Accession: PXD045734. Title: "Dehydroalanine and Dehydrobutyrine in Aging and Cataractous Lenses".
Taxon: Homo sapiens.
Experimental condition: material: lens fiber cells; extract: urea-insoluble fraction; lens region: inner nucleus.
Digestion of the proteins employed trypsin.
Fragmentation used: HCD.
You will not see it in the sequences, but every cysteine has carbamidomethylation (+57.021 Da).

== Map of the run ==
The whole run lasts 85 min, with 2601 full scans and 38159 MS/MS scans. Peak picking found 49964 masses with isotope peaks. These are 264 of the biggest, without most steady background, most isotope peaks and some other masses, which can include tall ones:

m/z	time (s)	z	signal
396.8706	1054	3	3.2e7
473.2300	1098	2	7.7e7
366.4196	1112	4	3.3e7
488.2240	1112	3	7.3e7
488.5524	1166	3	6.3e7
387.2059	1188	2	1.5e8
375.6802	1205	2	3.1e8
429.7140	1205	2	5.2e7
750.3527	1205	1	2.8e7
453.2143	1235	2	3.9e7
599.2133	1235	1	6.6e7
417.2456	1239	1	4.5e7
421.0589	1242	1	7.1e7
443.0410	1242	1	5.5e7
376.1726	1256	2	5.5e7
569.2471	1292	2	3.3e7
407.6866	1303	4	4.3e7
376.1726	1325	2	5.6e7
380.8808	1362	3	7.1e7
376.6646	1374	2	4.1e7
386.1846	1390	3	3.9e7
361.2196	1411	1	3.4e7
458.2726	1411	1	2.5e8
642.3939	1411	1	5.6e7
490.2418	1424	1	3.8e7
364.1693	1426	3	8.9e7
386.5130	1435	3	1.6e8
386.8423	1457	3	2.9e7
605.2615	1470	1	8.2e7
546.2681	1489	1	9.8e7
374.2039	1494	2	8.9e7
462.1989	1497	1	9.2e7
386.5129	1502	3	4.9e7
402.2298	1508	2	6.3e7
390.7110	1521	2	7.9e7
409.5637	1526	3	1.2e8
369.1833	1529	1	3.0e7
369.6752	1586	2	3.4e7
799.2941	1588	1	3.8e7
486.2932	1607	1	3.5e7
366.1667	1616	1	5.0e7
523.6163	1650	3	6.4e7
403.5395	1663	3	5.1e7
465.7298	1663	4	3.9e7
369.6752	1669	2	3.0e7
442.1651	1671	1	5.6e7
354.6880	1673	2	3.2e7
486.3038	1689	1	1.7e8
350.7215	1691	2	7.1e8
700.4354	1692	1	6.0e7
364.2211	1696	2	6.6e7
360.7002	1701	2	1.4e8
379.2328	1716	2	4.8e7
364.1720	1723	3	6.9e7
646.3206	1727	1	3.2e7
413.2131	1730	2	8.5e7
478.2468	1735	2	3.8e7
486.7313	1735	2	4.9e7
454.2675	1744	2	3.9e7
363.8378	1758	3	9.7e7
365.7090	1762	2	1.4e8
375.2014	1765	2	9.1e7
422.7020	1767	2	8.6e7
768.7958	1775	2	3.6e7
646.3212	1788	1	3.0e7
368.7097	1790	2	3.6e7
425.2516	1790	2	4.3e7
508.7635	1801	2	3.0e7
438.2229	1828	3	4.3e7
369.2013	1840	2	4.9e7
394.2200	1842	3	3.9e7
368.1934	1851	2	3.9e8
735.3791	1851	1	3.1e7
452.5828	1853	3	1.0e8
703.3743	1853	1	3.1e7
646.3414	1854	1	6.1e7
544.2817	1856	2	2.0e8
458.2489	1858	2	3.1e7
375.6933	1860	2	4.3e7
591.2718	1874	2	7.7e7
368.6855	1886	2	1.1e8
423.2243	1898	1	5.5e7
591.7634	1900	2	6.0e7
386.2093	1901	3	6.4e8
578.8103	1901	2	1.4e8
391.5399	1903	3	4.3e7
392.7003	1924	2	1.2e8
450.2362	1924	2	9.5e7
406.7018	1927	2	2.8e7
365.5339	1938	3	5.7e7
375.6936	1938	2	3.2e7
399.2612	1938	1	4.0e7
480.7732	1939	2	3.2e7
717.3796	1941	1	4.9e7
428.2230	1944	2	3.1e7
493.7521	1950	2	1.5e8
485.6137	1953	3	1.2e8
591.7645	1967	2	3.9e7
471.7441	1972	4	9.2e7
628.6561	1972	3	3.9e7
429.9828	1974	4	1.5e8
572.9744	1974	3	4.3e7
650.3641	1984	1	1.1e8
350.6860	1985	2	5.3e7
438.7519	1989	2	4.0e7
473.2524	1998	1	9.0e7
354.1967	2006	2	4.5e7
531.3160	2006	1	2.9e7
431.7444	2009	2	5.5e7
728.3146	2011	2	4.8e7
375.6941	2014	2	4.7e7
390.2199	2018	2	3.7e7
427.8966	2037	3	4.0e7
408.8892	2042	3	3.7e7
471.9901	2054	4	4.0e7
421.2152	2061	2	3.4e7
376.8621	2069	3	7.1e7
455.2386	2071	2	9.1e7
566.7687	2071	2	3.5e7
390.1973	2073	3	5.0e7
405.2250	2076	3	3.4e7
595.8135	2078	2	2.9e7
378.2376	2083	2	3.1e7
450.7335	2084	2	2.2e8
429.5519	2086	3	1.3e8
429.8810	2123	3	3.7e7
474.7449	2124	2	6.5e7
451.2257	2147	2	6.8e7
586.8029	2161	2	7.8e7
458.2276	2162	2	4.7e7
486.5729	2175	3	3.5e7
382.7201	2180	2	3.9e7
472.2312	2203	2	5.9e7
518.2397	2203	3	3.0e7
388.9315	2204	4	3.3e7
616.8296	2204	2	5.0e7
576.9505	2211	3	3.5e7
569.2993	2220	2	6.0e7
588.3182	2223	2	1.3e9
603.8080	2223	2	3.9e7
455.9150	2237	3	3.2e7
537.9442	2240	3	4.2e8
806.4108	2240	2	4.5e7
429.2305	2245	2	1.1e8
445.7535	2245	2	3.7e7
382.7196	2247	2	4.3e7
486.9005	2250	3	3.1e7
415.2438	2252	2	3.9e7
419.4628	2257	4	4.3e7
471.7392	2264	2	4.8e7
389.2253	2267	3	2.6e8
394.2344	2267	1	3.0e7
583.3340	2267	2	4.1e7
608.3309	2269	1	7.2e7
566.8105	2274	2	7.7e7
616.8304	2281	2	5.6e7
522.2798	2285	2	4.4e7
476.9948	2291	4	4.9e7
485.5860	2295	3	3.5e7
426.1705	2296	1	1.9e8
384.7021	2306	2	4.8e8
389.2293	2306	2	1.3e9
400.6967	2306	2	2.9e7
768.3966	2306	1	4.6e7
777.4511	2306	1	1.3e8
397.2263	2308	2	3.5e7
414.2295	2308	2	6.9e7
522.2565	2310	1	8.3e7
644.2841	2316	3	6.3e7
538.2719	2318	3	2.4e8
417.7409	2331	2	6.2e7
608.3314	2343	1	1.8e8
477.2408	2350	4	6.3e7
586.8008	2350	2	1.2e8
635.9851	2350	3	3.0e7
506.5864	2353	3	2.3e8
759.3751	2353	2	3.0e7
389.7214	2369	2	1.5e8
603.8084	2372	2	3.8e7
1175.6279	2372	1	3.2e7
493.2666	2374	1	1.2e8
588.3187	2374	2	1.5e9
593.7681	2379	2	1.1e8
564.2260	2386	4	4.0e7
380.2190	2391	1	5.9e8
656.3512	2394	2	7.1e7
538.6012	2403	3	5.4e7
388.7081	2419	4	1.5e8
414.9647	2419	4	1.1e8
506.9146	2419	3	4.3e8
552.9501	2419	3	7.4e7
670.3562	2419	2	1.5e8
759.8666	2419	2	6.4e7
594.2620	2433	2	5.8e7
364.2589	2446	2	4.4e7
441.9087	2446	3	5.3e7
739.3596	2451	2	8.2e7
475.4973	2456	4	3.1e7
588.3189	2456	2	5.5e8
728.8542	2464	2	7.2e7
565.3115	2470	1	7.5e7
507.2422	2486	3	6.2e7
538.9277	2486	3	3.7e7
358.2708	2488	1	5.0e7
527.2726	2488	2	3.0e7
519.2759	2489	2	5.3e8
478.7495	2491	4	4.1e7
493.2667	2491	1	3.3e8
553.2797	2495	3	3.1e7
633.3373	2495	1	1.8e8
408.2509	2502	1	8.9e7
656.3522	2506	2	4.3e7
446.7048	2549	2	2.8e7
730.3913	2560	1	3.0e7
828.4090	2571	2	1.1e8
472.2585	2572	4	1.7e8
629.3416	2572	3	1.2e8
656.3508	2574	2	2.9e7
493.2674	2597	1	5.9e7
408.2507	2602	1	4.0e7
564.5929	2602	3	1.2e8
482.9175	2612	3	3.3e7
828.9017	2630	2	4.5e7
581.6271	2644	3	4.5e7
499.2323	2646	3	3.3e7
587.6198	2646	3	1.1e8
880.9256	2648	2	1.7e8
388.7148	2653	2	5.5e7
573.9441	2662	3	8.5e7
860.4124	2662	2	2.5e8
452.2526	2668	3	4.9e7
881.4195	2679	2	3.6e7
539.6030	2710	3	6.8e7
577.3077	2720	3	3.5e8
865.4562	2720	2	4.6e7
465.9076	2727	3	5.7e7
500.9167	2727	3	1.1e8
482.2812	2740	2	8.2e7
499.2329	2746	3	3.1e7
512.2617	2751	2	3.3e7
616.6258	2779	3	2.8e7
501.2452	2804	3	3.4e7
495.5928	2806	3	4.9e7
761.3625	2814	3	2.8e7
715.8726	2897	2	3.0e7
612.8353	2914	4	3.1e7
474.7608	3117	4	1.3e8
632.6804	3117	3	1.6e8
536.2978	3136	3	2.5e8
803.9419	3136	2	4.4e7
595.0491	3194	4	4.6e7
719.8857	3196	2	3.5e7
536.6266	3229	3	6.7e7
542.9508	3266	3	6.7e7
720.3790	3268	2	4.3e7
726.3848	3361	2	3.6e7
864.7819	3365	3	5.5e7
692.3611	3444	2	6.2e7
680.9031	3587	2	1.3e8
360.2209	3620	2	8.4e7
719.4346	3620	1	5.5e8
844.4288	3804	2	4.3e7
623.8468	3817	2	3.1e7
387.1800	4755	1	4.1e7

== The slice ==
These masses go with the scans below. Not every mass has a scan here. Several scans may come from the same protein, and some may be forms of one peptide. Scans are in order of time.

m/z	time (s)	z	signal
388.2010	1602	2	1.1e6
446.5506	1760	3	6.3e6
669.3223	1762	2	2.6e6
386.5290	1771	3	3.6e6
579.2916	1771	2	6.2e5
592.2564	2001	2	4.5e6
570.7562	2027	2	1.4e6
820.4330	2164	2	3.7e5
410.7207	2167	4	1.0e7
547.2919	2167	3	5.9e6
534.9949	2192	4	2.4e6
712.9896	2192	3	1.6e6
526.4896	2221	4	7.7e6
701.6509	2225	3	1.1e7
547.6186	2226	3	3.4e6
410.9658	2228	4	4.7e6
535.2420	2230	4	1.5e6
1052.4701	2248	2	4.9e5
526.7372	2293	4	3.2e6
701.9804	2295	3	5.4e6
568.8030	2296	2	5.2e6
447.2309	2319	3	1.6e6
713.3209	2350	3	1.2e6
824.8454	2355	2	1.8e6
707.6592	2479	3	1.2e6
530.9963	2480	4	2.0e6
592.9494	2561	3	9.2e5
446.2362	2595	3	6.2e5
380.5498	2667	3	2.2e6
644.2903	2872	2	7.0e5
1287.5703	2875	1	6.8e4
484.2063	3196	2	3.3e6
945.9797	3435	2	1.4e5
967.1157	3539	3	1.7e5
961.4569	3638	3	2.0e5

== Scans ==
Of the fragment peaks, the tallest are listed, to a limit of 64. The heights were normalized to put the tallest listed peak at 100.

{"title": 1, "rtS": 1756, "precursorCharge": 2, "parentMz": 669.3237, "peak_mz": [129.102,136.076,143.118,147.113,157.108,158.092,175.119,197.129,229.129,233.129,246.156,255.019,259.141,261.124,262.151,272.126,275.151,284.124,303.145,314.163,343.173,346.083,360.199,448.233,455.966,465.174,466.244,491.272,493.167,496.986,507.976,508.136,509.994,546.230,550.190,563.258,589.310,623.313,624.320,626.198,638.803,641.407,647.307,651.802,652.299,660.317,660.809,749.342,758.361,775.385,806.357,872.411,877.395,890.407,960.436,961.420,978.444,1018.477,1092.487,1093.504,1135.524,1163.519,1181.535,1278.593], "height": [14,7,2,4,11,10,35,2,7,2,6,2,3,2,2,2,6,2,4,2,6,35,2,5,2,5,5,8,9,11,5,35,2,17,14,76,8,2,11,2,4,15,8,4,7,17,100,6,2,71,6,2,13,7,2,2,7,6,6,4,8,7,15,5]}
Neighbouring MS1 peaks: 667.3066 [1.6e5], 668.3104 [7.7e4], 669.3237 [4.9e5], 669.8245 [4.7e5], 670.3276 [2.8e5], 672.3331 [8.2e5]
Proposed sequence: RYQDWGATNAR
Estimated confidence: very high
Source protein: Gamma-crystallin D (CRYGD, P07320)
Peak identities:
136.076 → imm. Y
157.108 → y1-18
158.092 → y1-17
175.119 → y1
229.129 → y2-17
246.156 → y2
303.145 → b2-17
343.173 → y3-17
360.199 → y3
448.233 → b3
546.230 → b4-17
563.258 → b4
589.310 → y6
660.317 → p-18(2+)
660.809 → p-17(2+)
749.342 → b5
758.361 → y7-17
775.385 → y7
806.357 → b6
877.395 → b7
890.407 → y8
960.436 → b8-18
961.420 → b8-17
978.444 → b8
1018.477 → y9
1092.487 → b9
1135.524 → a10
1163.519 → b10
1181.535 → y10

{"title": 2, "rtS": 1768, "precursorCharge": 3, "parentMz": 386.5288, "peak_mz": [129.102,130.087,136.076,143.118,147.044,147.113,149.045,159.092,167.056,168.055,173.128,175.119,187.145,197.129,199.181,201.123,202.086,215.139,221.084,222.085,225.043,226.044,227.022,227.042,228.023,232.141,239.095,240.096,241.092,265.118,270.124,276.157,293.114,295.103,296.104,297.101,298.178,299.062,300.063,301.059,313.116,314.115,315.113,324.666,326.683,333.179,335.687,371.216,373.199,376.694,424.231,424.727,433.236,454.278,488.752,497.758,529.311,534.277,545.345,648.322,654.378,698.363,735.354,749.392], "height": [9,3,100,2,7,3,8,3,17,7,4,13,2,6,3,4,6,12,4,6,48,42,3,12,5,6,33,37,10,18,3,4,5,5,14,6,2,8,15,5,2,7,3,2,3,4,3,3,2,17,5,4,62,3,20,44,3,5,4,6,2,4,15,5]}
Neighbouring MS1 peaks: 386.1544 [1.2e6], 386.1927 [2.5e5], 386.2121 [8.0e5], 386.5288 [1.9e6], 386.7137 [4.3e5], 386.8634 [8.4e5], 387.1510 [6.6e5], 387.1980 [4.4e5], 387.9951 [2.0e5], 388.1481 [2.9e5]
Proposed sequence: YELSNYRGR
Estimated confidence: very high
Source protein: Gamma-crystallin D (CRYGD, P07320)
Peak identities:
136.076 → imm. Y
173.128 → internal LS-28
175.119 → y1
201.123 → internal LS
232.141 → y2
265.118 → a2
276.157 → y4(2+)
293.114 → b2
324.666 → y5-17(2+)
333.179 → y5(2+)
371.216 → y3-17
376.694 → y6(2+)
424.231 → y7-18(2+)
424.727 → y7-17(2+)
433.236 → y7(2+)
488.752 → y8-18(2+)
497.758 → y8(2+)
534.277 → y4-17
648.322 → y5-17
735.354 → y6-17

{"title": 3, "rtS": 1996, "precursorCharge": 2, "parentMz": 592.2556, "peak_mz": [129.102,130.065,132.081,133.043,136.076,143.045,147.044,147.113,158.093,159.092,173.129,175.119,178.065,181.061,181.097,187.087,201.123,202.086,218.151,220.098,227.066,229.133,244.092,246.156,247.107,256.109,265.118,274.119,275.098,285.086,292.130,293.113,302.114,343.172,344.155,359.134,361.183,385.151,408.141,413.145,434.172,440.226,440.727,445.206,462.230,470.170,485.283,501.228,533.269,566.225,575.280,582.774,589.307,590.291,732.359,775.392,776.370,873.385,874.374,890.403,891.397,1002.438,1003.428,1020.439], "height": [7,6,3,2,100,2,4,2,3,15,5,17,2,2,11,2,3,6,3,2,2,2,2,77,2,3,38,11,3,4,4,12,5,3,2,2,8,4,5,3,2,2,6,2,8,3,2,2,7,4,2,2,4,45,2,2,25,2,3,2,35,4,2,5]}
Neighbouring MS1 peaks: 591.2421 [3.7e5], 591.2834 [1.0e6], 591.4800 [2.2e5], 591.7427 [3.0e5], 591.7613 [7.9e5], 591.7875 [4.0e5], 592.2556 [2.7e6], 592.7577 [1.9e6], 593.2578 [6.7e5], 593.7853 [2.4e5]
Proposed sequence: YQ[+0.9840]DWGATN[+0.9840]AR
Estimated confidence: very high
Source protein: Gamma-crystallin D (CRYGD, P07320)
Peak identities:
136.076 → imm. Y
158.093 → y1-17
159.092 → imm. W
175.119 → y1
229.133 → y2-17
246.156 → y2
265.118 → a2
274.119 → internal DW-28
293.113 → b2
302.114 → internal DW
343.172 → y3-18
344.155 → y3-17
359.134 → internal DWG
361.183 → y3
408.141 → b3
445.206 → y4-17
462.230 → y4
533.269 → y5
590.291 → y6
776.370 → y7
873.385 → y8-18
874.374 → y8-17
891.397 → y8
1002.438 → y9-18
1020.439 → y9

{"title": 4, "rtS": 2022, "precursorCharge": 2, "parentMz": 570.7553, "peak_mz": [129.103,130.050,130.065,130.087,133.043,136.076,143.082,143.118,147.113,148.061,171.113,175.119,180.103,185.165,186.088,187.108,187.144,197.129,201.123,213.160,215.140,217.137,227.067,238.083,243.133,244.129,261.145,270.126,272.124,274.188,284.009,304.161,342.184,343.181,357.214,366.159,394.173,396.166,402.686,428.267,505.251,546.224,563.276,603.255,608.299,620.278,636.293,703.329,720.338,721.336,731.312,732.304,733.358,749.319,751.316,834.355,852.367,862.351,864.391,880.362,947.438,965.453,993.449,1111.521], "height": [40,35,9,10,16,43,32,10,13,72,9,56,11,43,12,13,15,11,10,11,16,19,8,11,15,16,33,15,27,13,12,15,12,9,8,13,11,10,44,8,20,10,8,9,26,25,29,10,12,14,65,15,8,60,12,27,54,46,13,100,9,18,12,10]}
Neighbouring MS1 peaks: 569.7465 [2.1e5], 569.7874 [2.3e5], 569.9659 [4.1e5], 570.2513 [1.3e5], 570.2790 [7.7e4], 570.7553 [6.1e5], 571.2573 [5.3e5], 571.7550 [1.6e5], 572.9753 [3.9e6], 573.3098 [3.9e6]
Proposed sequence: EDYRGQMIE
Estimated confidence: very high
Source protein: Gamma-crystallin D (CRYGD, P07320)
Peak identities:
130.050 → y1-18
136.076 → imm. Y
148.061 → y1
227.067 → b2-18
243.133 → y2-18
261.145 → y2
366.159 → b6-18(2+)
505.251 → internal YRGQ
603.255 → b5-18
731.312 → b6-18
732.304 → b6-17
749.319 → b6
852.367 → a7
862.351 → b7-18
880.362 → b7
965.453 → a8
993.449 → b8

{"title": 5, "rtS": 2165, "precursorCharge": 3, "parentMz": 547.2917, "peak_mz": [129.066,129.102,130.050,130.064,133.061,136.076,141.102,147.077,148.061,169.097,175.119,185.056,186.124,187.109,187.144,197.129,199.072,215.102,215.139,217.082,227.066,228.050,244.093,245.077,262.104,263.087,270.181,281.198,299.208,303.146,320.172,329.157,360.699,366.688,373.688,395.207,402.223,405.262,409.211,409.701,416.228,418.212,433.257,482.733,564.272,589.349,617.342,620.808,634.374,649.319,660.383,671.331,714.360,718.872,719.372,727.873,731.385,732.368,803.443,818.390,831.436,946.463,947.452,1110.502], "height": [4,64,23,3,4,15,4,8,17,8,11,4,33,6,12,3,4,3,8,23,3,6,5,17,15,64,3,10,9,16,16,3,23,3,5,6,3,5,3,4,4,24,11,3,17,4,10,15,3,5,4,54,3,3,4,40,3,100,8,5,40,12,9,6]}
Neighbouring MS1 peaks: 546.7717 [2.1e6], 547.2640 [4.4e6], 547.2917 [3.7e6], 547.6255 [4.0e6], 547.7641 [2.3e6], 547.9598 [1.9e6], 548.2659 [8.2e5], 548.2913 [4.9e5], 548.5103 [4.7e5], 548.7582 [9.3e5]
Proposed sequence: GKITLYEDRGFQGR
Estimated confidence: very high
Source protein: Gamma-crystallin D (CRYGD, P07320)
Peak identities:
136.076 → imm. Y
141.102 → b3-18(2+)
169.097 → b2-17
175.119 → y1
186.124 → b2
281.198 → b3-18
299.208 → b3
329.157 → internal DRG
360.699 → y6(2+)
409.211 → y7-18(2+)
409.701 → y7-17(2+)
418.212 → y7(2+)
482.733 → y8(2+)
620.808 → y10(2+)
671.331 → y11(2+)
718.872 → y12-18(2+)
719.372 → y12-18(2+) iso1
727.873 → y12(2+)
818.390 → y7-17
1110.502 → y9-17

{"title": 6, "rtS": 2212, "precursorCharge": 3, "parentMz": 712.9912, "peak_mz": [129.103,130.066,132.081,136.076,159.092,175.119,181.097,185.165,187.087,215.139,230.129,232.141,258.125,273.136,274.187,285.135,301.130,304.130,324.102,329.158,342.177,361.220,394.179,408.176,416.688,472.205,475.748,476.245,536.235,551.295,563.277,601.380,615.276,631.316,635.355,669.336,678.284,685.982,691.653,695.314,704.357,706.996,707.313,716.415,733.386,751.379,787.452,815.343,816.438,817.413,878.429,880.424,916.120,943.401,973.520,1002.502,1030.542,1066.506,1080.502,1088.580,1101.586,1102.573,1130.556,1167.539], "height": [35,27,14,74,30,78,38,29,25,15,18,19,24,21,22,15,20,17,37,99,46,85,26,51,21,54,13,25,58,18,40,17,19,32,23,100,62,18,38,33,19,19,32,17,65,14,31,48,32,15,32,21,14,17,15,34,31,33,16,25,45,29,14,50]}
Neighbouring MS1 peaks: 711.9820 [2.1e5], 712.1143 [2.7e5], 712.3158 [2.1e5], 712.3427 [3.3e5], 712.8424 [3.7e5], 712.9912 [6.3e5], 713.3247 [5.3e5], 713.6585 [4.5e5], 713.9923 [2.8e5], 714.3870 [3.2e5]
Proposed sequence: RGDYADHQQWM[+15.9949]GLSDSVR
Estimated confidence: very high
Source protein: Gamma-crystallin D (CRYGD, P07320)
Peak identities:
136.076 → imm. Y
159.092 → imm. W
175.119 → y1
273.136 → y5-18(2+)
274.187 → y2
329.158 → b3
361.220 → y3
408.176 → b7(2+)
472.205 → b8(2+)
476.245 → y4
536.235 → b9(2+)
563.277 → y5
678.284 → b6
691.653 → p-64(3+)
706.996 → p-18(3+)
707.313 → p-17(3+)
733.386 → y7
815.343 → b7
880.424 → y8
943.401 → b8
1002.502 → y9-64
1066.506 → y9
1130.556 → y10-64

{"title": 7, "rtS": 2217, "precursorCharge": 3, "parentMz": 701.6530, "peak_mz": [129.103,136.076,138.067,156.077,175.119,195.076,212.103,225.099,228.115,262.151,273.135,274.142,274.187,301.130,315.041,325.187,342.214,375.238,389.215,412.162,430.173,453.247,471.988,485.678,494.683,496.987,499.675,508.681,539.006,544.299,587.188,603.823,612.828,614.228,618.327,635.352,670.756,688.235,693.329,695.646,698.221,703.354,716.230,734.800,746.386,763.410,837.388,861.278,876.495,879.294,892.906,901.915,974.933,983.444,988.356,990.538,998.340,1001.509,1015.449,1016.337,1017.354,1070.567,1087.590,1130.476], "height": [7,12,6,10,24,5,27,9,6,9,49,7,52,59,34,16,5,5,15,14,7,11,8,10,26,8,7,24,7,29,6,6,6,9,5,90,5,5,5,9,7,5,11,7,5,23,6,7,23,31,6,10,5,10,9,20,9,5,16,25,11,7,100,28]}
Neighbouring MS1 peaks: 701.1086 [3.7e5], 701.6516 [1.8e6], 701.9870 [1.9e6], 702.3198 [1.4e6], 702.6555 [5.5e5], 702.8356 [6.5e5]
Proposed sequence: HYECSSDHPNLQPYLSR
Estimated confidence: very high
Source protein: Gamma-crystallin D (CRYGD, P07320)
Peak identities:
136.076 → imm. Y
175.119 → y1
212.103 → internal PN
262.151 → y2
273.135 → a2
301.130 → b2
325.187 → internal PNL
375.238 → y3
412.162 → b3-18
430.173 → b3
453.247 → internal PNLQ
499.675 → b8-18(2+)
508.681 → b8(2+)
544.299 → y9(2+)
603.823 → y10-18(2+)
612.828 → y10(2+)
614.228 → b10(2+)
618.327 → y5-17
635.352 → y5
695.646 → p-18(3+)
734.800 → b12(2+)
746.386 → y6-17
763.410 → y6
837.388 → y14(2+)
861.278 → b7-18
876.495 → y7
879.294 → b7
892.906 → y15-18(2+)
901.915 → y15(2+)
974.933 → y16-17(2+)
983.444 → y16(2+)
990.538 → y8
998.340 → b8-18
1070.567 → y9-17
1087.590 → y9

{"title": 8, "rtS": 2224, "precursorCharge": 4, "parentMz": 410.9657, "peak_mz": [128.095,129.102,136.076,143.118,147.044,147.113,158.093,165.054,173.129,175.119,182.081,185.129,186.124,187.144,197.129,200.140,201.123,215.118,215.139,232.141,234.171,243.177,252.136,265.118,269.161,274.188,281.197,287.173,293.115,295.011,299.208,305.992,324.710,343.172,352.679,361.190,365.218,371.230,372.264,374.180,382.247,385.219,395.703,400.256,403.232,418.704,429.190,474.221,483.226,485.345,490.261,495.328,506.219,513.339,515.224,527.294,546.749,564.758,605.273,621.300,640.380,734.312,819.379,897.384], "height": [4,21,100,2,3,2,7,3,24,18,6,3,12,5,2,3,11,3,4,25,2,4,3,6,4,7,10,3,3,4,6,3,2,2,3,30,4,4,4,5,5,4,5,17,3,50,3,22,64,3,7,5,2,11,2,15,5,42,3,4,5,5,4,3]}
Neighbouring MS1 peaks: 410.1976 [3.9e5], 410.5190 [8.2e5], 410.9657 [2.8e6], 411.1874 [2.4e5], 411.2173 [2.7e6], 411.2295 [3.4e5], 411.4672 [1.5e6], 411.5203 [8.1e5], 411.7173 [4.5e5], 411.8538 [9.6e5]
Relative to scan 5, this peptide measures about 0.98 Da heavier. The peaks in common include scan 5's b2, b3 and y1. Moved by the same mass, divided by the ion's charge: that scan's y6(2+) to 361.190, y7(2+) to 418.704, y8(2+) to 483.226, y10(2+) to 621.300.
Proposed sequence: GKITLYEDRGFQ[+0.9840]GR
Estimated confidence: high
Source protein: Gamma-crystallin D (CRYGD, P07320)
Peak identities:
136.076 → imm. Y
158.093 → y1-17
175.119 → y1
186.124 → b2
187.144 → internal IT-28
197.129 → internal IT-18
215.139 → internal IT
232.141 → y2
265.118 → internal YE-28
281.197 → b3-18
293.115 → internal YE
299.208 → b3
343.172 → y3-18
352.679 → y6-17(2+)
361.190 → y6(2+)
372.264 → a4
382.247 → b4-18
400.256 → b4
418.704 → y7(2+)
474.221 → y8-18(2+)
483.226 → y8(2+)
485.345 → a5
495.328 → b5-18
513.339 → b5
564.758 → y9(2+)
621.300 → y10(2+)
819.379 → y7-17

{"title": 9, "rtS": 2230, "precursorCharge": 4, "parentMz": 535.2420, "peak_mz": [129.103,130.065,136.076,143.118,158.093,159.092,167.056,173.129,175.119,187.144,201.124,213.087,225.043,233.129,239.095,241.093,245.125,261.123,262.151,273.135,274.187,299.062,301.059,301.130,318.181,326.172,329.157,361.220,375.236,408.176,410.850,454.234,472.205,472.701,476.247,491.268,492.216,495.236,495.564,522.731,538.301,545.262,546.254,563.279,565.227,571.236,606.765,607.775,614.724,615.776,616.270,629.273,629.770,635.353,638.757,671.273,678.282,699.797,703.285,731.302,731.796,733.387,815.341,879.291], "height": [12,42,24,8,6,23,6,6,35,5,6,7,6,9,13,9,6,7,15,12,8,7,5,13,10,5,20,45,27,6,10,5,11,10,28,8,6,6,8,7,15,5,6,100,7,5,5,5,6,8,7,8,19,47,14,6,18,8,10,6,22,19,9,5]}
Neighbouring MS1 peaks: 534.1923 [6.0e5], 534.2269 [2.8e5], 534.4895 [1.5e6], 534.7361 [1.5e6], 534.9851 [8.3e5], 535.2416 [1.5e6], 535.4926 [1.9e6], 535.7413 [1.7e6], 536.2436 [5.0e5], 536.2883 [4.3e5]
Compared with scan 6, the neutral mass is about 0.99 Da heavier. Recurring here: that scan's b7(2+), b8(2+), y1, y2, y3, y4, y5 and y7.
Proposed sequence: RGDYADHQQ[+0.9840]WM[+15.9949]GLSDSVR
Estimated confidence: moderate
Other possibilities: RGDYADHQ[+0.9840]QWM[+15.9949]GLSDSVR (very low)
These differ only in where the modification sits.
Source protein: Gamma-crystallin D (CRYGD, P07320)
Peak identities under the best match:
136.076 → imm. Y
158.093 → y1-17
159.092 → imm. W
173.129 → internal LS-28
175.119 → y1
201.124 → internal LS
273.135 → y5-18(2+)
274.187 → y2
329.157 → b3
361.220 → y3
408.176 → b7(2+)
472.205 → b8(2+)
476.247 → y4
492.216 → b4
546.254 → y5-17
563.279 → y5
629.770 → b10(2+)
678.282 → b6
703.285 → b11(2+)
731.796 → b12(2+)
733.387 → y7
815.341 → b7

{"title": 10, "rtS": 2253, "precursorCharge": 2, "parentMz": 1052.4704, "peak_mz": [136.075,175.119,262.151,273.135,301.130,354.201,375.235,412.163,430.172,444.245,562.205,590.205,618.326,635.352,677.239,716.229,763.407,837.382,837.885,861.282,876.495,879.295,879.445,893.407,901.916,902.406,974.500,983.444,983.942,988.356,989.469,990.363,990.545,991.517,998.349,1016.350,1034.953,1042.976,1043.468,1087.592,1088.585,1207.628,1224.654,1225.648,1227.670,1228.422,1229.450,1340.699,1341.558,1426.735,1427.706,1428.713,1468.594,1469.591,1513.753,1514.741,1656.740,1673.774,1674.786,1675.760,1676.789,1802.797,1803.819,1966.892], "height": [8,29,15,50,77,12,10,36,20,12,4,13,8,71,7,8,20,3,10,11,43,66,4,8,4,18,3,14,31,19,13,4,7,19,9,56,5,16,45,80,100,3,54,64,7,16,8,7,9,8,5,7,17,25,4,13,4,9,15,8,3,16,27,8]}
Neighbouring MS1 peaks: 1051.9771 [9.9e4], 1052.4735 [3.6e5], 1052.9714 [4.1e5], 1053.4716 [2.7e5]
Against scan 7, this peptide measures about 0.99 Da heavier. The peaks in common include scan 7's b3, b7, y1, y2, y3, y5, y6 and y7. Moved by the same mass, divided by the ion's charge: scan 7's y8 to 991.517, y9 to 1088.585, y14(2+) to 837.885, y15(2+) to 902.406, y16(2+) to 983.942.
Proposed sequence: HYECSSDHPN[+0.9840]LQPYLSR
Estimated confidence: very high
Source protein: Gamma-crystallin D (CRYGD, P07320)
Peak identities:
136.075 → imm. Y
175.119 → y1
262.151 → y2
273.135 → a2
301.130 → b2
375.235 → y3
412.163 → b3-18
430.172 → b3
590.205 → b4
618.326 → y5-17
635.352 → y5
677.239 → b5
763.407 → y6
837.885 → y14(2+)
861.282 → b7-18
876.495 → y7
879.295 → b7
893.407 → y15-18(2+)
902.406 → y15(2+)
974.500 → y8-17
983.942 → y16(2+)
988.356 → a8
991.517 → y8
998.349 → b8-18
1016.350 → b8
1043.468 → p-18(2+)
1088.585 → y9
1207.628 → y10-18
1225.648 → y10
1228.422 → b10
1427.706 → y12
1428.713 → y12 iso1
1469.591 → b12
1514.741 → y13
1656.740 → y14-18
1674.786 → y14
1803.819 → y15
1966.892 → y16

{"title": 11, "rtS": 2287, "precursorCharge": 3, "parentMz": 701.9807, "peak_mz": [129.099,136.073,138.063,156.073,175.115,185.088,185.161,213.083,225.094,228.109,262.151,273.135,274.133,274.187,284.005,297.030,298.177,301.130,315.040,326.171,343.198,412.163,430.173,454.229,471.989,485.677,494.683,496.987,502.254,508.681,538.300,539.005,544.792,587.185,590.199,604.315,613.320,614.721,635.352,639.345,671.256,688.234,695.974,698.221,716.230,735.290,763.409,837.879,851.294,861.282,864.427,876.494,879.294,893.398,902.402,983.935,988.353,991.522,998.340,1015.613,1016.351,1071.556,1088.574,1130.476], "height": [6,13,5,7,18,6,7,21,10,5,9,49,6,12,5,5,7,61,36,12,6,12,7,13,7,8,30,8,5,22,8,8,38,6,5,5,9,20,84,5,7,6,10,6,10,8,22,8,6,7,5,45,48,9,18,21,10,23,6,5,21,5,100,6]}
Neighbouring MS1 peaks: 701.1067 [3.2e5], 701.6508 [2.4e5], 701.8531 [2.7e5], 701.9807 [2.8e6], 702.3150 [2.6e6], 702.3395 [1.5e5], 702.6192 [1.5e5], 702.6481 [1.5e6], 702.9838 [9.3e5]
Same neutral mass as scan 10, at another charge. Recurring here: scan 10's y5, y6, y7, y8, y9, y14(2+), y15(2+) and y16(2+).
Proposed sequence: HYECSSDHPN[+0.9840]LQPYLSR
Estimated confidence: very high
Source protein: Gamma-crystallin D (CRYGD, P07320)
Peak identities:
262.151 → y2
273.135 → a2
301.130 → b2
326.171 → internal PN[+0.9840]L
412.163 → b3-18
430.173 → b3
454.229 → internal PN[+0.9840]LQ
508.681 → b8(2+)
538.300 → y4
544.792 → y9(2+)
590.199 → b4
604.315 → y10-18(2+)
613.320 → y10(2+)
614.721 → b10(2+)
635.352 → y5
671.256 → b11(2+)
695.974 → p-18(3+)
735.290 → b12(2+)
763.409 → y6
837.879 → y14(2+)
851.294 → a7
861.282 → b7-18
876.494 → y7
879.294 → b7
893.398 → y15-18(2+)
902.402 → y15(2+)
983.935 → y16(2+)
988.353 → a8
991.522 → y8
998.340 → b8-18
1016.351 → b8
1071.556 → y9-17
1088.574 → y9

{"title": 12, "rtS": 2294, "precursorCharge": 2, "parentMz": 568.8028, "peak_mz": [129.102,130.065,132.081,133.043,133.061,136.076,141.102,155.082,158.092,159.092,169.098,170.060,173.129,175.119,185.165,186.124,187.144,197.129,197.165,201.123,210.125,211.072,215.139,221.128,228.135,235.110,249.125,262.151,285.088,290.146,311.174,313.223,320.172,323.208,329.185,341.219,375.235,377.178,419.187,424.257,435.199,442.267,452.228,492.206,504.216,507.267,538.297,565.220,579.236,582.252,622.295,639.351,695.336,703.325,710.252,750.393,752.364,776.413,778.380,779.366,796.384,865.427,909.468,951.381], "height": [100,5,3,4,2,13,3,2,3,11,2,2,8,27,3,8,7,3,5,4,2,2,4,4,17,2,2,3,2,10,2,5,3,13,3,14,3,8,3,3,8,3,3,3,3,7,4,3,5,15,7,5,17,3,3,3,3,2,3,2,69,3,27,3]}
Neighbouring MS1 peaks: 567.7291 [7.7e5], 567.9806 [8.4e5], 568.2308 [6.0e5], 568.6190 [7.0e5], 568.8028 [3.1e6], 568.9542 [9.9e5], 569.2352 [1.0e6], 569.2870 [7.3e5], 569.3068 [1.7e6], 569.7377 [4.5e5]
Proposed sequence: [+42.0106]-GKITLYEDR
Estimated confidence: very high
Source protein: Gamma-crystallin D (CRYGD, P07320)
Peak identities:
136.076 → imm. Y
158.092 → y1-17
175.119 → y1
187.144 → internal IT-28
197.129 → internal IT-18
210.125 → b2-18
215.139 → internal IT
228.135 → b2
290.146 → y2
313.223 → a3
323.208 → b3-18
341.219 → b3
419.187 → y3
424.257 → b4-18
442.267 → b4
565.220 → y4-17
582.252 → y4
695.336 → y5
778.380 → y6-18
796.384 → y6
909.468 → y7

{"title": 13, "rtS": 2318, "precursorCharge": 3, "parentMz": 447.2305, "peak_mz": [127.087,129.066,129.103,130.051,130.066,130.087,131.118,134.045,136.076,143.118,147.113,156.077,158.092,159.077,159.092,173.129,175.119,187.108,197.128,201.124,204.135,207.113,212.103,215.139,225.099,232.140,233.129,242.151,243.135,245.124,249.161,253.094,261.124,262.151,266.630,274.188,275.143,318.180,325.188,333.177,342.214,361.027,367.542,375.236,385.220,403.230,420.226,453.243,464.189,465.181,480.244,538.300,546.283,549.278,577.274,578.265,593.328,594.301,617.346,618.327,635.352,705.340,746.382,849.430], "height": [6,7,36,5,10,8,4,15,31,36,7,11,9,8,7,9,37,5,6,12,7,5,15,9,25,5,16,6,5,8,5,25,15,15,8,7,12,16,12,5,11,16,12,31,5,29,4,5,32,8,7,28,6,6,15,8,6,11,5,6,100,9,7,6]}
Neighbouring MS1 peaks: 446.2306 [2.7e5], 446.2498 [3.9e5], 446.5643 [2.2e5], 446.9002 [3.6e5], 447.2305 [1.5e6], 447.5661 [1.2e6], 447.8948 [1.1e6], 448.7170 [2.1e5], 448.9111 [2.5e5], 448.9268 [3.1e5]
Compared with scan 7, the neutral mass is about 763.27 Da lighter. Recurring here: that scan's y1, y2, y3 and y5.
Proposed sequence: DHPNLQPYLSR
Estimated confidence: very high
Source protein: Gamma-crystallin D (CRYGD, P07320)
Peak identities:
136.076 → imm. Y
158.092 → y1-17
173.129 → internal LS-28
175.119 → y1
201.124 → internal LS
212.103 → internal PN
225.099 → a2
233.129 → internal PY-28
242.151 → internal LQ
245.124 → y2-17
253.094 → b2
261.124 → internal PY
262.151 → y2
318.180 → y5(2+)
325.188 → internal PNL
375.236 → y3
453.243 → internal PNLQ
464.189 → b4
538.300 → y4
549.278 → a5
577.274 → b5
617.346 → y5-18
618.327 → y5-17
635.352 → y5
746.382 → y6-17

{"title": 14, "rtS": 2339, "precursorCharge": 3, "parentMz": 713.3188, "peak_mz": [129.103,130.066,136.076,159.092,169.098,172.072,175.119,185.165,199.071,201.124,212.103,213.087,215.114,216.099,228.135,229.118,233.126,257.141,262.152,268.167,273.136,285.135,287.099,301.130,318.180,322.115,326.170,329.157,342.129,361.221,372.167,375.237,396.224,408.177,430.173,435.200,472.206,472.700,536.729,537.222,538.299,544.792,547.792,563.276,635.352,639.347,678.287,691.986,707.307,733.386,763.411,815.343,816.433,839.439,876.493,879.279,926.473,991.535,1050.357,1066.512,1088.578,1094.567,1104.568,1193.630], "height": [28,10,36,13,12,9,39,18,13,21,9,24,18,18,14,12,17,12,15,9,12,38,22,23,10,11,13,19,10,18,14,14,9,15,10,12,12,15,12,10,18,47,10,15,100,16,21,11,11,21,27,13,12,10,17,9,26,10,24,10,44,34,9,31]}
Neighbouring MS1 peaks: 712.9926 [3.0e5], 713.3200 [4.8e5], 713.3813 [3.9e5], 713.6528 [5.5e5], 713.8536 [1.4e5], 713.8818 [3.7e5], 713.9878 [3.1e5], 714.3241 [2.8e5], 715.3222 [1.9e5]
Against scan 6, the neutral mass is about 0.98 Da heavier. Recurring here: scan 6's b7, b7(2+), b8(2+), y1, y3, y5, y7 and y9. Moved by the same mass, divided by the ion's charge: scan 6's b9(2+) to 536.729.
Proposed sequence: RGDYADHQQ[+0.9840]WM[+15.9949]GLSDSVR
Estimated confidence: low
Other possibilities: RGDYADHQ[+0.9840]QWM[+15.9949]GLSDSVR (low)
These differ only in where the modification sits.
Source protein: Gamma-crystallin D (CRYGD, P07320)
Peak identities under the best match:
136.076 → imm. Y
159.092 → imm. W
175.119 → y1
273.136 → y5-18(2+)
329.157 → b3
361.221 → y3
408.177 → b7(2+)
472.206 → b8(2+)
536.729 → b9(2+)
563.276 → y5
678.287 → b6
691.986 → p-64(3+)
707.307 → p-18(3+)
733.386 → y7
815.343 → b7
1066.512 → y9

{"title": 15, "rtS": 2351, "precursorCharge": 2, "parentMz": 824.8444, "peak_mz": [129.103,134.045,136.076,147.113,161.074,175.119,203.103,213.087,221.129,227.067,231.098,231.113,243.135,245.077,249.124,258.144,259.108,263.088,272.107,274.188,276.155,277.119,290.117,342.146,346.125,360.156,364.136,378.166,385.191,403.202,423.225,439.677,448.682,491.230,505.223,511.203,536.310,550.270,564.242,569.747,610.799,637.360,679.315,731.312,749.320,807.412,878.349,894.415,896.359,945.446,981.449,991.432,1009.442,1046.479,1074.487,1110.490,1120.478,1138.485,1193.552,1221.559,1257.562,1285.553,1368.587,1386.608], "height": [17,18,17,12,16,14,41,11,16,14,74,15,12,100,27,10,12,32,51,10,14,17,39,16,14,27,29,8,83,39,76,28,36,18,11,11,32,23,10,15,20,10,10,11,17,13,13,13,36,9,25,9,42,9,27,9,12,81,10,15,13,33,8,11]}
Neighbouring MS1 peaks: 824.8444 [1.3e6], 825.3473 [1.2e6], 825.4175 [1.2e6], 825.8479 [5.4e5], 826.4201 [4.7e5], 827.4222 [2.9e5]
Proposed sequence: EDYRGQM[+15.9949]IEFTED
Estimated confidence: very high
Source protein: Gamma-crystallin D (CRYGD, P07320)
Peak identities:
134.045 → y1
136.076 → imm. Y
227.067 → b2-18
245.077 → b2
263.088 → y2
346.125 → y3-18
360.156 → internal EFT-18
364.136 → y3
378.166 → internal EFT
439.677 → b7-18(2+)
448.682 → b7(2+)
505.223 → b8(2+)
511.203 → y4
564.242 → b4
569.747 → b9(2+)
731.312 → b6-18
749.320 → b6
878.349 → b7-18
896.359 → b7
945.446 → b8-64
981.449 → a8
991.432 → b8-18
1009.442 → b8
1074.487 → b9-64
1110.490 → a9
1120.478 → b9-18
1138.485 → b9
1221.559 → b10-64
1257.562 → a10
1285.553 → b10
1368.587 → b11-18
1386.608 → b11

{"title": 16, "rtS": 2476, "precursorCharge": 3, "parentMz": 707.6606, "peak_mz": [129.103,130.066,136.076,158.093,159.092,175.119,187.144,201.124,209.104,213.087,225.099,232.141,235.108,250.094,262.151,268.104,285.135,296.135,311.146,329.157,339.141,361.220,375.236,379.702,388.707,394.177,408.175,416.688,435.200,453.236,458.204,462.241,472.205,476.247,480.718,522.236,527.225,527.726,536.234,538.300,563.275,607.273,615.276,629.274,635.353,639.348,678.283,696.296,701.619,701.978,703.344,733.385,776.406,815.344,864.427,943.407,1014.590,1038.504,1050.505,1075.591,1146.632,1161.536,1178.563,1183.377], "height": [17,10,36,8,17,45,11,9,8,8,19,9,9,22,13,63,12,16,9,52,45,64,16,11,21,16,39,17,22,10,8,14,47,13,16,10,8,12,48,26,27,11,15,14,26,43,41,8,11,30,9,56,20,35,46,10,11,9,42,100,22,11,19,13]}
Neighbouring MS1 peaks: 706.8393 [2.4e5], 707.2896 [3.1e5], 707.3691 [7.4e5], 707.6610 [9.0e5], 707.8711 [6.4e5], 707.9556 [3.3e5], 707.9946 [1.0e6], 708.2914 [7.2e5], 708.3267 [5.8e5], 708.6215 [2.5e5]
Compared with scan 6, this peptide measures about 15.99 Da lighter. Recurring here: that scan's b8, b8(2+), b9(2+), y1, y3, y4, y5 and y7. Shifted by that mass: scan 6's y8 to 864.427, y9 to 1050.505.
Proposed sequence: RGDYADHQQWMGLSDSVR
Estimated confidence: very high
Source protein: Gamma-crystallin D (CRYGD, P07320)
Peak identities:
136.076 → imm. Y
158.093 → y1-17
159.092 → imm. W
175.119 → y1
201.124 → internal LS
235.108 → internal YA
311.146 → b3-18
329.157 → b3
361.220 → y3
408.175 → b7(2+)
472.205 → b8(2+)
476.247 → y4
527.225 → b9-18(2+)
527.726 → b9-17(2+)
536.234 → b9(2+)
563.275 → y5
629.274 → b10(2+)
678.283 → b6
701.978 → p-17(3+)
733.385 → y7
815.344 → b7
864.427 → y8
943.407 → b8
1050.505 → y9
1161.536 → y10-17
1178.563 → y10

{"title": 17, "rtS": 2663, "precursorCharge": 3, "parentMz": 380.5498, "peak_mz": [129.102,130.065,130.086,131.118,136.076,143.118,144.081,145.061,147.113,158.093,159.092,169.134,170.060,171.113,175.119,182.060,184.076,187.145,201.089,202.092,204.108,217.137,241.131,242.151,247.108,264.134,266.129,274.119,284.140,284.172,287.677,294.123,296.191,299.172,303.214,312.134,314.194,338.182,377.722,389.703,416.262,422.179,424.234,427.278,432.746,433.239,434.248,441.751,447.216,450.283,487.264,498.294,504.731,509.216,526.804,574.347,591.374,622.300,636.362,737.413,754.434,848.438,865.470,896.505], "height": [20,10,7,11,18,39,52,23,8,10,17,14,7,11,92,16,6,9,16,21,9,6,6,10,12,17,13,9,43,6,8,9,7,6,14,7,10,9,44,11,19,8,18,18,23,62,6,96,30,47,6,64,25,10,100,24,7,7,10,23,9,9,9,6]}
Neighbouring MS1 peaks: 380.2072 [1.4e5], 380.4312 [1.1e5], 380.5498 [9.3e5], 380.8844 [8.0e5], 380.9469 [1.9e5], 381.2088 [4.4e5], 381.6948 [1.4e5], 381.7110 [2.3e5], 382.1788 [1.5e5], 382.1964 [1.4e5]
Proposed sequence: SGLQYFLRR
Estimated confidence: very high
Source protein: Gamma-crystallin D (CRYGD, P07320)
Peak identities:
136.076 → imm. Y
143.118 → internal GL-28
145.061 → b2
158.093 → y1-17
171.113 → internal GL
175.119 → y1
242.151 → internal LQ
287.677 → y4-17(2+)
296.191 → y4(2+)
299.172 → internal GLQ
314.194 → y2-17
377.722 → y5(2+)
427.278 → y3-17
433.239 → y6-17(2+)
441.751 → y6(2+)
498.294 → y7(2+)
526.804 → y8(2+)
574.347 → y4-17
591.374 → y4
737.413 → y5-17
754.434 → y5
865.470 → y6-17

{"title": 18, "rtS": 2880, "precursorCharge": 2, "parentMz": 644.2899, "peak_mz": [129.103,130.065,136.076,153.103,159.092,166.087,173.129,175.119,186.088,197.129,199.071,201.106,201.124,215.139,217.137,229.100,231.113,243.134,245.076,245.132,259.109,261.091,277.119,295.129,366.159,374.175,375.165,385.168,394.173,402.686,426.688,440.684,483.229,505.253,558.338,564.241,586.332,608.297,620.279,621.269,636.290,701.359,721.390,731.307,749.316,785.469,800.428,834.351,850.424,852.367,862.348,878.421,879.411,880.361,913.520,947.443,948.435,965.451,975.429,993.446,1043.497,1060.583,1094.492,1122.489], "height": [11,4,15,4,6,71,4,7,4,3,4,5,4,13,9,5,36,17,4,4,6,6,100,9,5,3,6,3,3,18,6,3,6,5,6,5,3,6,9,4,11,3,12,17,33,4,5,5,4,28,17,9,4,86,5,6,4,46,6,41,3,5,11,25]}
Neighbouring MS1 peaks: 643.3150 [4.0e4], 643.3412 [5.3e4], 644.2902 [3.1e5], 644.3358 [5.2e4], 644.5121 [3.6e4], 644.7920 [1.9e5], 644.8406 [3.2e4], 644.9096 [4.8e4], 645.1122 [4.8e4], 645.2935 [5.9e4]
Compared with scan 4, the neutral mass is about 147.07 Da heavier. Recurring here: that scan's b6, b7 and b8. Moved by the same mass: that scan's y1 to 295.129 (y2 here).
Proposed sequence: EDYRGQMIEF
Estimated confidence: very high
Source protein: Gamma-crystallin D (CRYGD, P07320)
Peak identities:
136.076 → imm. Y
166.087 → y1
186.088 → internal GQ
215.139 → internal IE-28
217.137 → internal MI-28
243.134 → internal IE
245.076 → b2
245.132 → internal MI
277.119 → y2-18
295.129 → y2
366.159 → b6-18(2+)
374.175 → internal MIE
375.165 → b6(2+)
440.684 → b7(2+)
505.253 → internal YRGQ
564.241 → b4
621.269 → b5
731.307 → b6-18
749.316 → b6
852.367 → a7
862.348 → b7-18
880.361 → b7
965.451 → a8
975.429 → b8-18
993.446 → b8
1043.497 → y8
1094.492 → a9
1122.489 → b9

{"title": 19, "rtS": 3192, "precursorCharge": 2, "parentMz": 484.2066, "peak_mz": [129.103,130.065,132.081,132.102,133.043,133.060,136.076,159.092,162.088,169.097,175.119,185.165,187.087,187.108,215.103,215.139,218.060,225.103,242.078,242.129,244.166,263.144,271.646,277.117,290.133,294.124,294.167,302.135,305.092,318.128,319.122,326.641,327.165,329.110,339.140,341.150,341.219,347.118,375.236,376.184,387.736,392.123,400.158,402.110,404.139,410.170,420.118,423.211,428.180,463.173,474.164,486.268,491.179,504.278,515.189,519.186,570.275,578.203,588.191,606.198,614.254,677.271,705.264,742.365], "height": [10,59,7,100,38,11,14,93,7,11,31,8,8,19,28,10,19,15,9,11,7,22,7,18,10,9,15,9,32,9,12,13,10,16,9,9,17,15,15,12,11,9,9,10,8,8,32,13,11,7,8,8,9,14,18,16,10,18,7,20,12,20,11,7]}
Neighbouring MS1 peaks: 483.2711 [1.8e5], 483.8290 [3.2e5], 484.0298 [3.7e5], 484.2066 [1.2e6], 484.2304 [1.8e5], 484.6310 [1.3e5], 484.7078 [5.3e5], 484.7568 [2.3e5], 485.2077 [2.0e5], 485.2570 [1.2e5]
Proposed sequence: VDSGCWML
Estimated confidence: high
Source protein: Gamma-crystallin D (CRYGD, P07320) (or a close relative)
Peak identities:
132.102 → y1
133.043 → imm. C(cam)
159.092 → imm. W
187.108 → a2
215.103 → b2
263.144 → y2
302.135 → b3
305.092 → internal SGC
341.150 → b4-18
404.139 → internal GCW
420.118 → internal DSGC
519.186 → b5
677.271 → a6
705.264 → b6

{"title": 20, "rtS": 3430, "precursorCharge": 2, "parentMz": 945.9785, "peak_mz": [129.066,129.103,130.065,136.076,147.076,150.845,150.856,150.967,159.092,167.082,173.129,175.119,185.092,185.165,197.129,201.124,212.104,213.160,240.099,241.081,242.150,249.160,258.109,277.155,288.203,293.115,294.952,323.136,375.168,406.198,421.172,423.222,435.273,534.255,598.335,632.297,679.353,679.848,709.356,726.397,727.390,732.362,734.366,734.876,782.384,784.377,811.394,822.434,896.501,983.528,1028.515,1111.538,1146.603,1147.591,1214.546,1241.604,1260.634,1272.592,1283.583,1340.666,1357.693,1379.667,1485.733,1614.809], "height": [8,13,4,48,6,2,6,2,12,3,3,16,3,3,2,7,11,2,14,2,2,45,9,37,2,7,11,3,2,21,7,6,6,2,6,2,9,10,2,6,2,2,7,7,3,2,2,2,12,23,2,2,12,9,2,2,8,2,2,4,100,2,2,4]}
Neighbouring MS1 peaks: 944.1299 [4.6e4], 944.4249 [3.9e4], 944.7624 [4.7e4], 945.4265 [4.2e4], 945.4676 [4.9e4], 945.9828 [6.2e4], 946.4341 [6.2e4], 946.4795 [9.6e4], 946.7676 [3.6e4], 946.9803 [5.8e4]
Proposed sequence: LYEQPNYSGLQYFLR
Estimated confidence: very high
Source protein: Gamma-crystallin D (CRYGD, P07320)
Peak identities:
136.076 → imm. Y
175.119 → y1
212.104 → internal PN
240.099 → internal EQ-18
242.150 → internal LQ
249.160 → a2
258.109 → internal EQ
277.155 → b2
288.203 → y2
293.115 → internal YE
375.168 → internal PNY
406.198 → b3
421.172 → internal YEQ
435.273 → y3
534.255 → b4
598.335 → y4
679.353 → y11(2+)
726.397 → y5
734.366 → y12-18(2+)
734.876 → y12-17(2+)
896.501 → y7
983.528 → y8
1146.603 → y9
1260.634 → y10
1340.666 → y11-17
1357.693 → y11
1485.733 → y12
1614.809 → y13

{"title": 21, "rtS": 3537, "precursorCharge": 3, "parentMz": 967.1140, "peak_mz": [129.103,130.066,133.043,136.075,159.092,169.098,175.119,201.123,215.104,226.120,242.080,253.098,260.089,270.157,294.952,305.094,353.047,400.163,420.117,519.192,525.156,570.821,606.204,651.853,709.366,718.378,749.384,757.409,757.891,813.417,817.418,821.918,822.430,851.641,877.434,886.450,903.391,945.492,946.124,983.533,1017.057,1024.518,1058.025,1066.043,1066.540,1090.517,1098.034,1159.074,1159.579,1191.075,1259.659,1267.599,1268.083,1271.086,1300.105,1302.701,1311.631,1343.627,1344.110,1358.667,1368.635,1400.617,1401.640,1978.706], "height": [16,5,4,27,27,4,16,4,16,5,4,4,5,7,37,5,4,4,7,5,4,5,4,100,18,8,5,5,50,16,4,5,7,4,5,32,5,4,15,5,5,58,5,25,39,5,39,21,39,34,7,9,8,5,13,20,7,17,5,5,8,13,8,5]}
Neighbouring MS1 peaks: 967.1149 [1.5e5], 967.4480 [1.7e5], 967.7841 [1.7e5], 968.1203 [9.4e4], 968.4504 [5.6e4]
Proposed sequence: VDSGCWM[+15.9949]LYEQPN[+0.9840]YSGLQYFLRR
Estimated confidence: high
Source protein: Gamma-crystallin D (CRYGD, P07320)
Peak identities:
133.043 → imm. C(cam)
136.075 → imm. Y
159.092 → imm. W
175.119 → y1
215.104 → b2
226.120 → internal QP
242.080 → internal DSG-18
260.089 → internal DSG
305.094 → internal SGC
420.117 → internal DSGC
519.192 → b5
651.853 → y10(2+)
709.366 → y11(2+)
749.384 → y12-17(2+)
757.891 → y12(2+)
813.417 → y13-17(2+)
821.918 → y13(2+)
877.434 → y14-18(2+)
886.450 → y14(2+)
1024.518 → y16(2+)
1066.043 → y17-64(2+)
1066.540 → y17-64(2+) iso1
1098.034 → y17(2+)
1159.074 → y18-64(2+)
1159.579 → y18-64(2+) iso1
1191.075 → y18(2+)
1271.086 → y19(2+)
1302.701 → y10
1368.635 → y22-64(2+)
1400.617 → y22(2+)

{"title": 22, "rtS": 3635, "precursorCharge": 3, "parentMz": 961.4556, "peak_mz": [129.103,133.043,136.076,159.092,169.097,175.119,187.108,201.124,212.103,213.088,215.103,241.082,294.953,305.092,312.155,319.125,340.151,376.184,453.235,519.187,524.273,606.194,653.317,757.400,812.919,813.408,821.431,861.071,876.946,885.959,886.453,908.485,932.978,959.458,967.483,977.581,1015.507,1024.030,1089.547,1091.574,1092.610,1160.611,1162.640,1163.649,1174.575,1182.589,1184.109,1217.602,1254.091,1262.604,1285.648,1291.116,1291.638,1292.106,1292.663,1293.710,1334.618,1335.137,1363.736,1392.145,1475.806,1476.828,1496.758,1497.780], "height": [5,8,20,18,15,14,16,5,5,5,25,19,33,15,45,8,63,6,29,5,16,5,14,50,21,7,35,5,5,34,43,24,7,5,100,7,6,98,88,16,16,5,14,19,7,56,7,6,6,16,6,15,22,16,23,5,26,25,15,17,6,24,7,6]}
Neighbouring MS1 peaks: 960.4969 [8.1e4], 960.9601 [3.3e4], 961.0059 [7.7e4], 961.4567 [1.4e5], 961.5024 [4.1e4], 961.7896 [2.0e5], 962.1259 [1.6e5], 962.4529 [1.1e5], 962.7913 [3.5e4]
Compared with scan 21, this peptide measures about 16.98 Da lighter. Shared peaks include scan 21's b2, b5 and y1. Shifted by that mass, divided by the ion's charge: scan 21's y17(2+) to 1089.547, y18(2+) to 1182.589, y19(2+) to 1262.604, y22(2+) to 1392.145.
Proposed sequence: VDSGCWMLYEQPNYSGLQYFLRR
Estimated confidence: very high
Source protein: Gamma-crystallin D (CRYGD, P07320)
Peak identities:
133.043 → imm. C(cam)
136.076 → imm. Y
159.092 → imm. W
175.119 → y1
187.108 → a2
212.103 → internal PN
215.103 → b2
305.092 → internal SGC
519.187 → b5
757.400 → y12(2+)
812.919 → y13-17(2+)
821.431 → y13(2+)
876.946 → y14-18(2+)
885.959 → y14(2+)
886.453 → y14(2+) iso1
967.483 → y15(2+)
1015.507 → y16-17(2+)
1024.030 → y16(2+)
1089.547 → y17(2+)
1182.589 → y18(2+)
1254.091 → y19-17(2+)
1262.604 → y19(2+)
1291.116 → y20(2+)
1334.618 → y21(2+)
1392.145 → y22(2+)
1496.758 → y12-17

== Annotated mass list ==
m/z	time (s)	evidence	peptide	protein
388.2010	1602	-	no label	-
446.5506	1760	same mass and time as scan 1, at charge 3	RYQDWGATNAR	CRYGD
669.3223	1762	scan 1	RYQDWGATNAR	CRYGD
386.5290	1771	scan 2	YELSNYRGR	CRYGD
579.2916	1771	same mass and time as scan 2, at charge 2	YELSNYRGR	CRYGD
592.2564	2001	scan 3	YQ[+0.9840]DWGATN[+0.9840]AR	CRYGD
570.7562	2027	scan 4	EDYRGQMIE	CRYGD
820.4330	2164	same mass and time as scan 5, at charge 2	GKITLYEDRGFQGR	CRYGD
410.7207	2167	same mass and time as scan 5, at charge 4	GKITLYEDRGFQGR	CRYGD
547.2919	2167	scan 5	GKITLYEDRGFQGR	CRYGD
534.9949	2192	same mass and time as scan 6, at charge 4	RGDYADHQQWM[+15.9949]GLSDSVR	CRYGD
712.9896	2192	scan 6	RGDYADHQQWM[+15.9949]GLSDSVR	CRYGD
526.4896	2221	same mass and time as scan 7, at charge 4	HYECSSDHPNLQPYLSR	CRYGD
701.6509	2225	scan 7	HYECSSDHPNLQPYLSR	CRYGD
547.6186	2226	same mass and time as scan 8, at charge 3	GKITLYEDRGFQ[+0.9840]GR	CRYGD
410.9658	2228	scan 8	GKITLYEDRGFQ[+0.9840]GR	CRYGD
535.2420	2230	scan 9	RGDYADHQQ[+0.9840]WM[+15.9949]GLSDSVR (site uncertain)	CRYGD
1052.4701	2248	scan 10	HYECSSDHPN[+0.9840]LQPYLSR	CRYGD
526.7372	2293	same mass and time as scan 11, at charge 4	HYECSSDHPN[+0.9840]LQPYLSR	CRYGD
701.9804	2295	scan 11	HYECSSDHPN[+0.9840]LQPYLSR	CRYGD
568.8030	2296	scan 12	[+42.0106]-GKITLYEDR	CRYGD
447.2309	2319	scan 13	DHPNLQPYLSR	CRYGD
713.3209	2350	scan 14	RGDYADHQQ[+0.9840]WM[+15.9949]GLSDSVR (site uncertain)	CRYGD
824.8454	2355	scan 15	EDYRGQM[+15.9949]IEFTED	CRYGD
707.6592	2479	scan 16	RGDYADHQQWMGLSDSVR	CRYGD
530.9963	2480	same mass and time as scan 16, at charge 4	RGDYADHQQWMGLSDSVR	CRYGD
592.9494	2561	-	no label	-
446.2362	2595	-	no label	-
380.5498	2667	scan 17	SGLQYFLRR	CRYGD
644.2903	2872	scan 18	EDYRGQMIEF	CRYGD
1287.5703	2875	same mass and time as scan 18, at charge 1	EDYRGQMIEF	CRYGD
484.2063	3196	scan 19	VDSGCWML	CRYGD (or a close relative)
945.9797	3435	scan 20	LYEQPNYSGLQYFLR	CRYGD
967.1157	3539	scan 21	VDSGCWM[+15.9949]LYEQPN[+0.9840]YSGLQYFLRR	CRYGD
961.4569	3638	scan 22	VDSGCWMLYEQPNYSGLQYFLRR	CRYGD

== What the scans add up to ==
- Scans 1, 2, 3, 4, 5, 6, 7, 8, 9, 10, 11, 12, 13, 14, 15, 16, 17, 18, 19, 20, 21 and 22: 15 peptides of Gamma-crystallin D (CRYGD, P07320). These scans cover residues 2-32, 38-77, 96-108, 134-142 and 153-163 of its 174 residues. 1 of the peptides could also come from a close relative.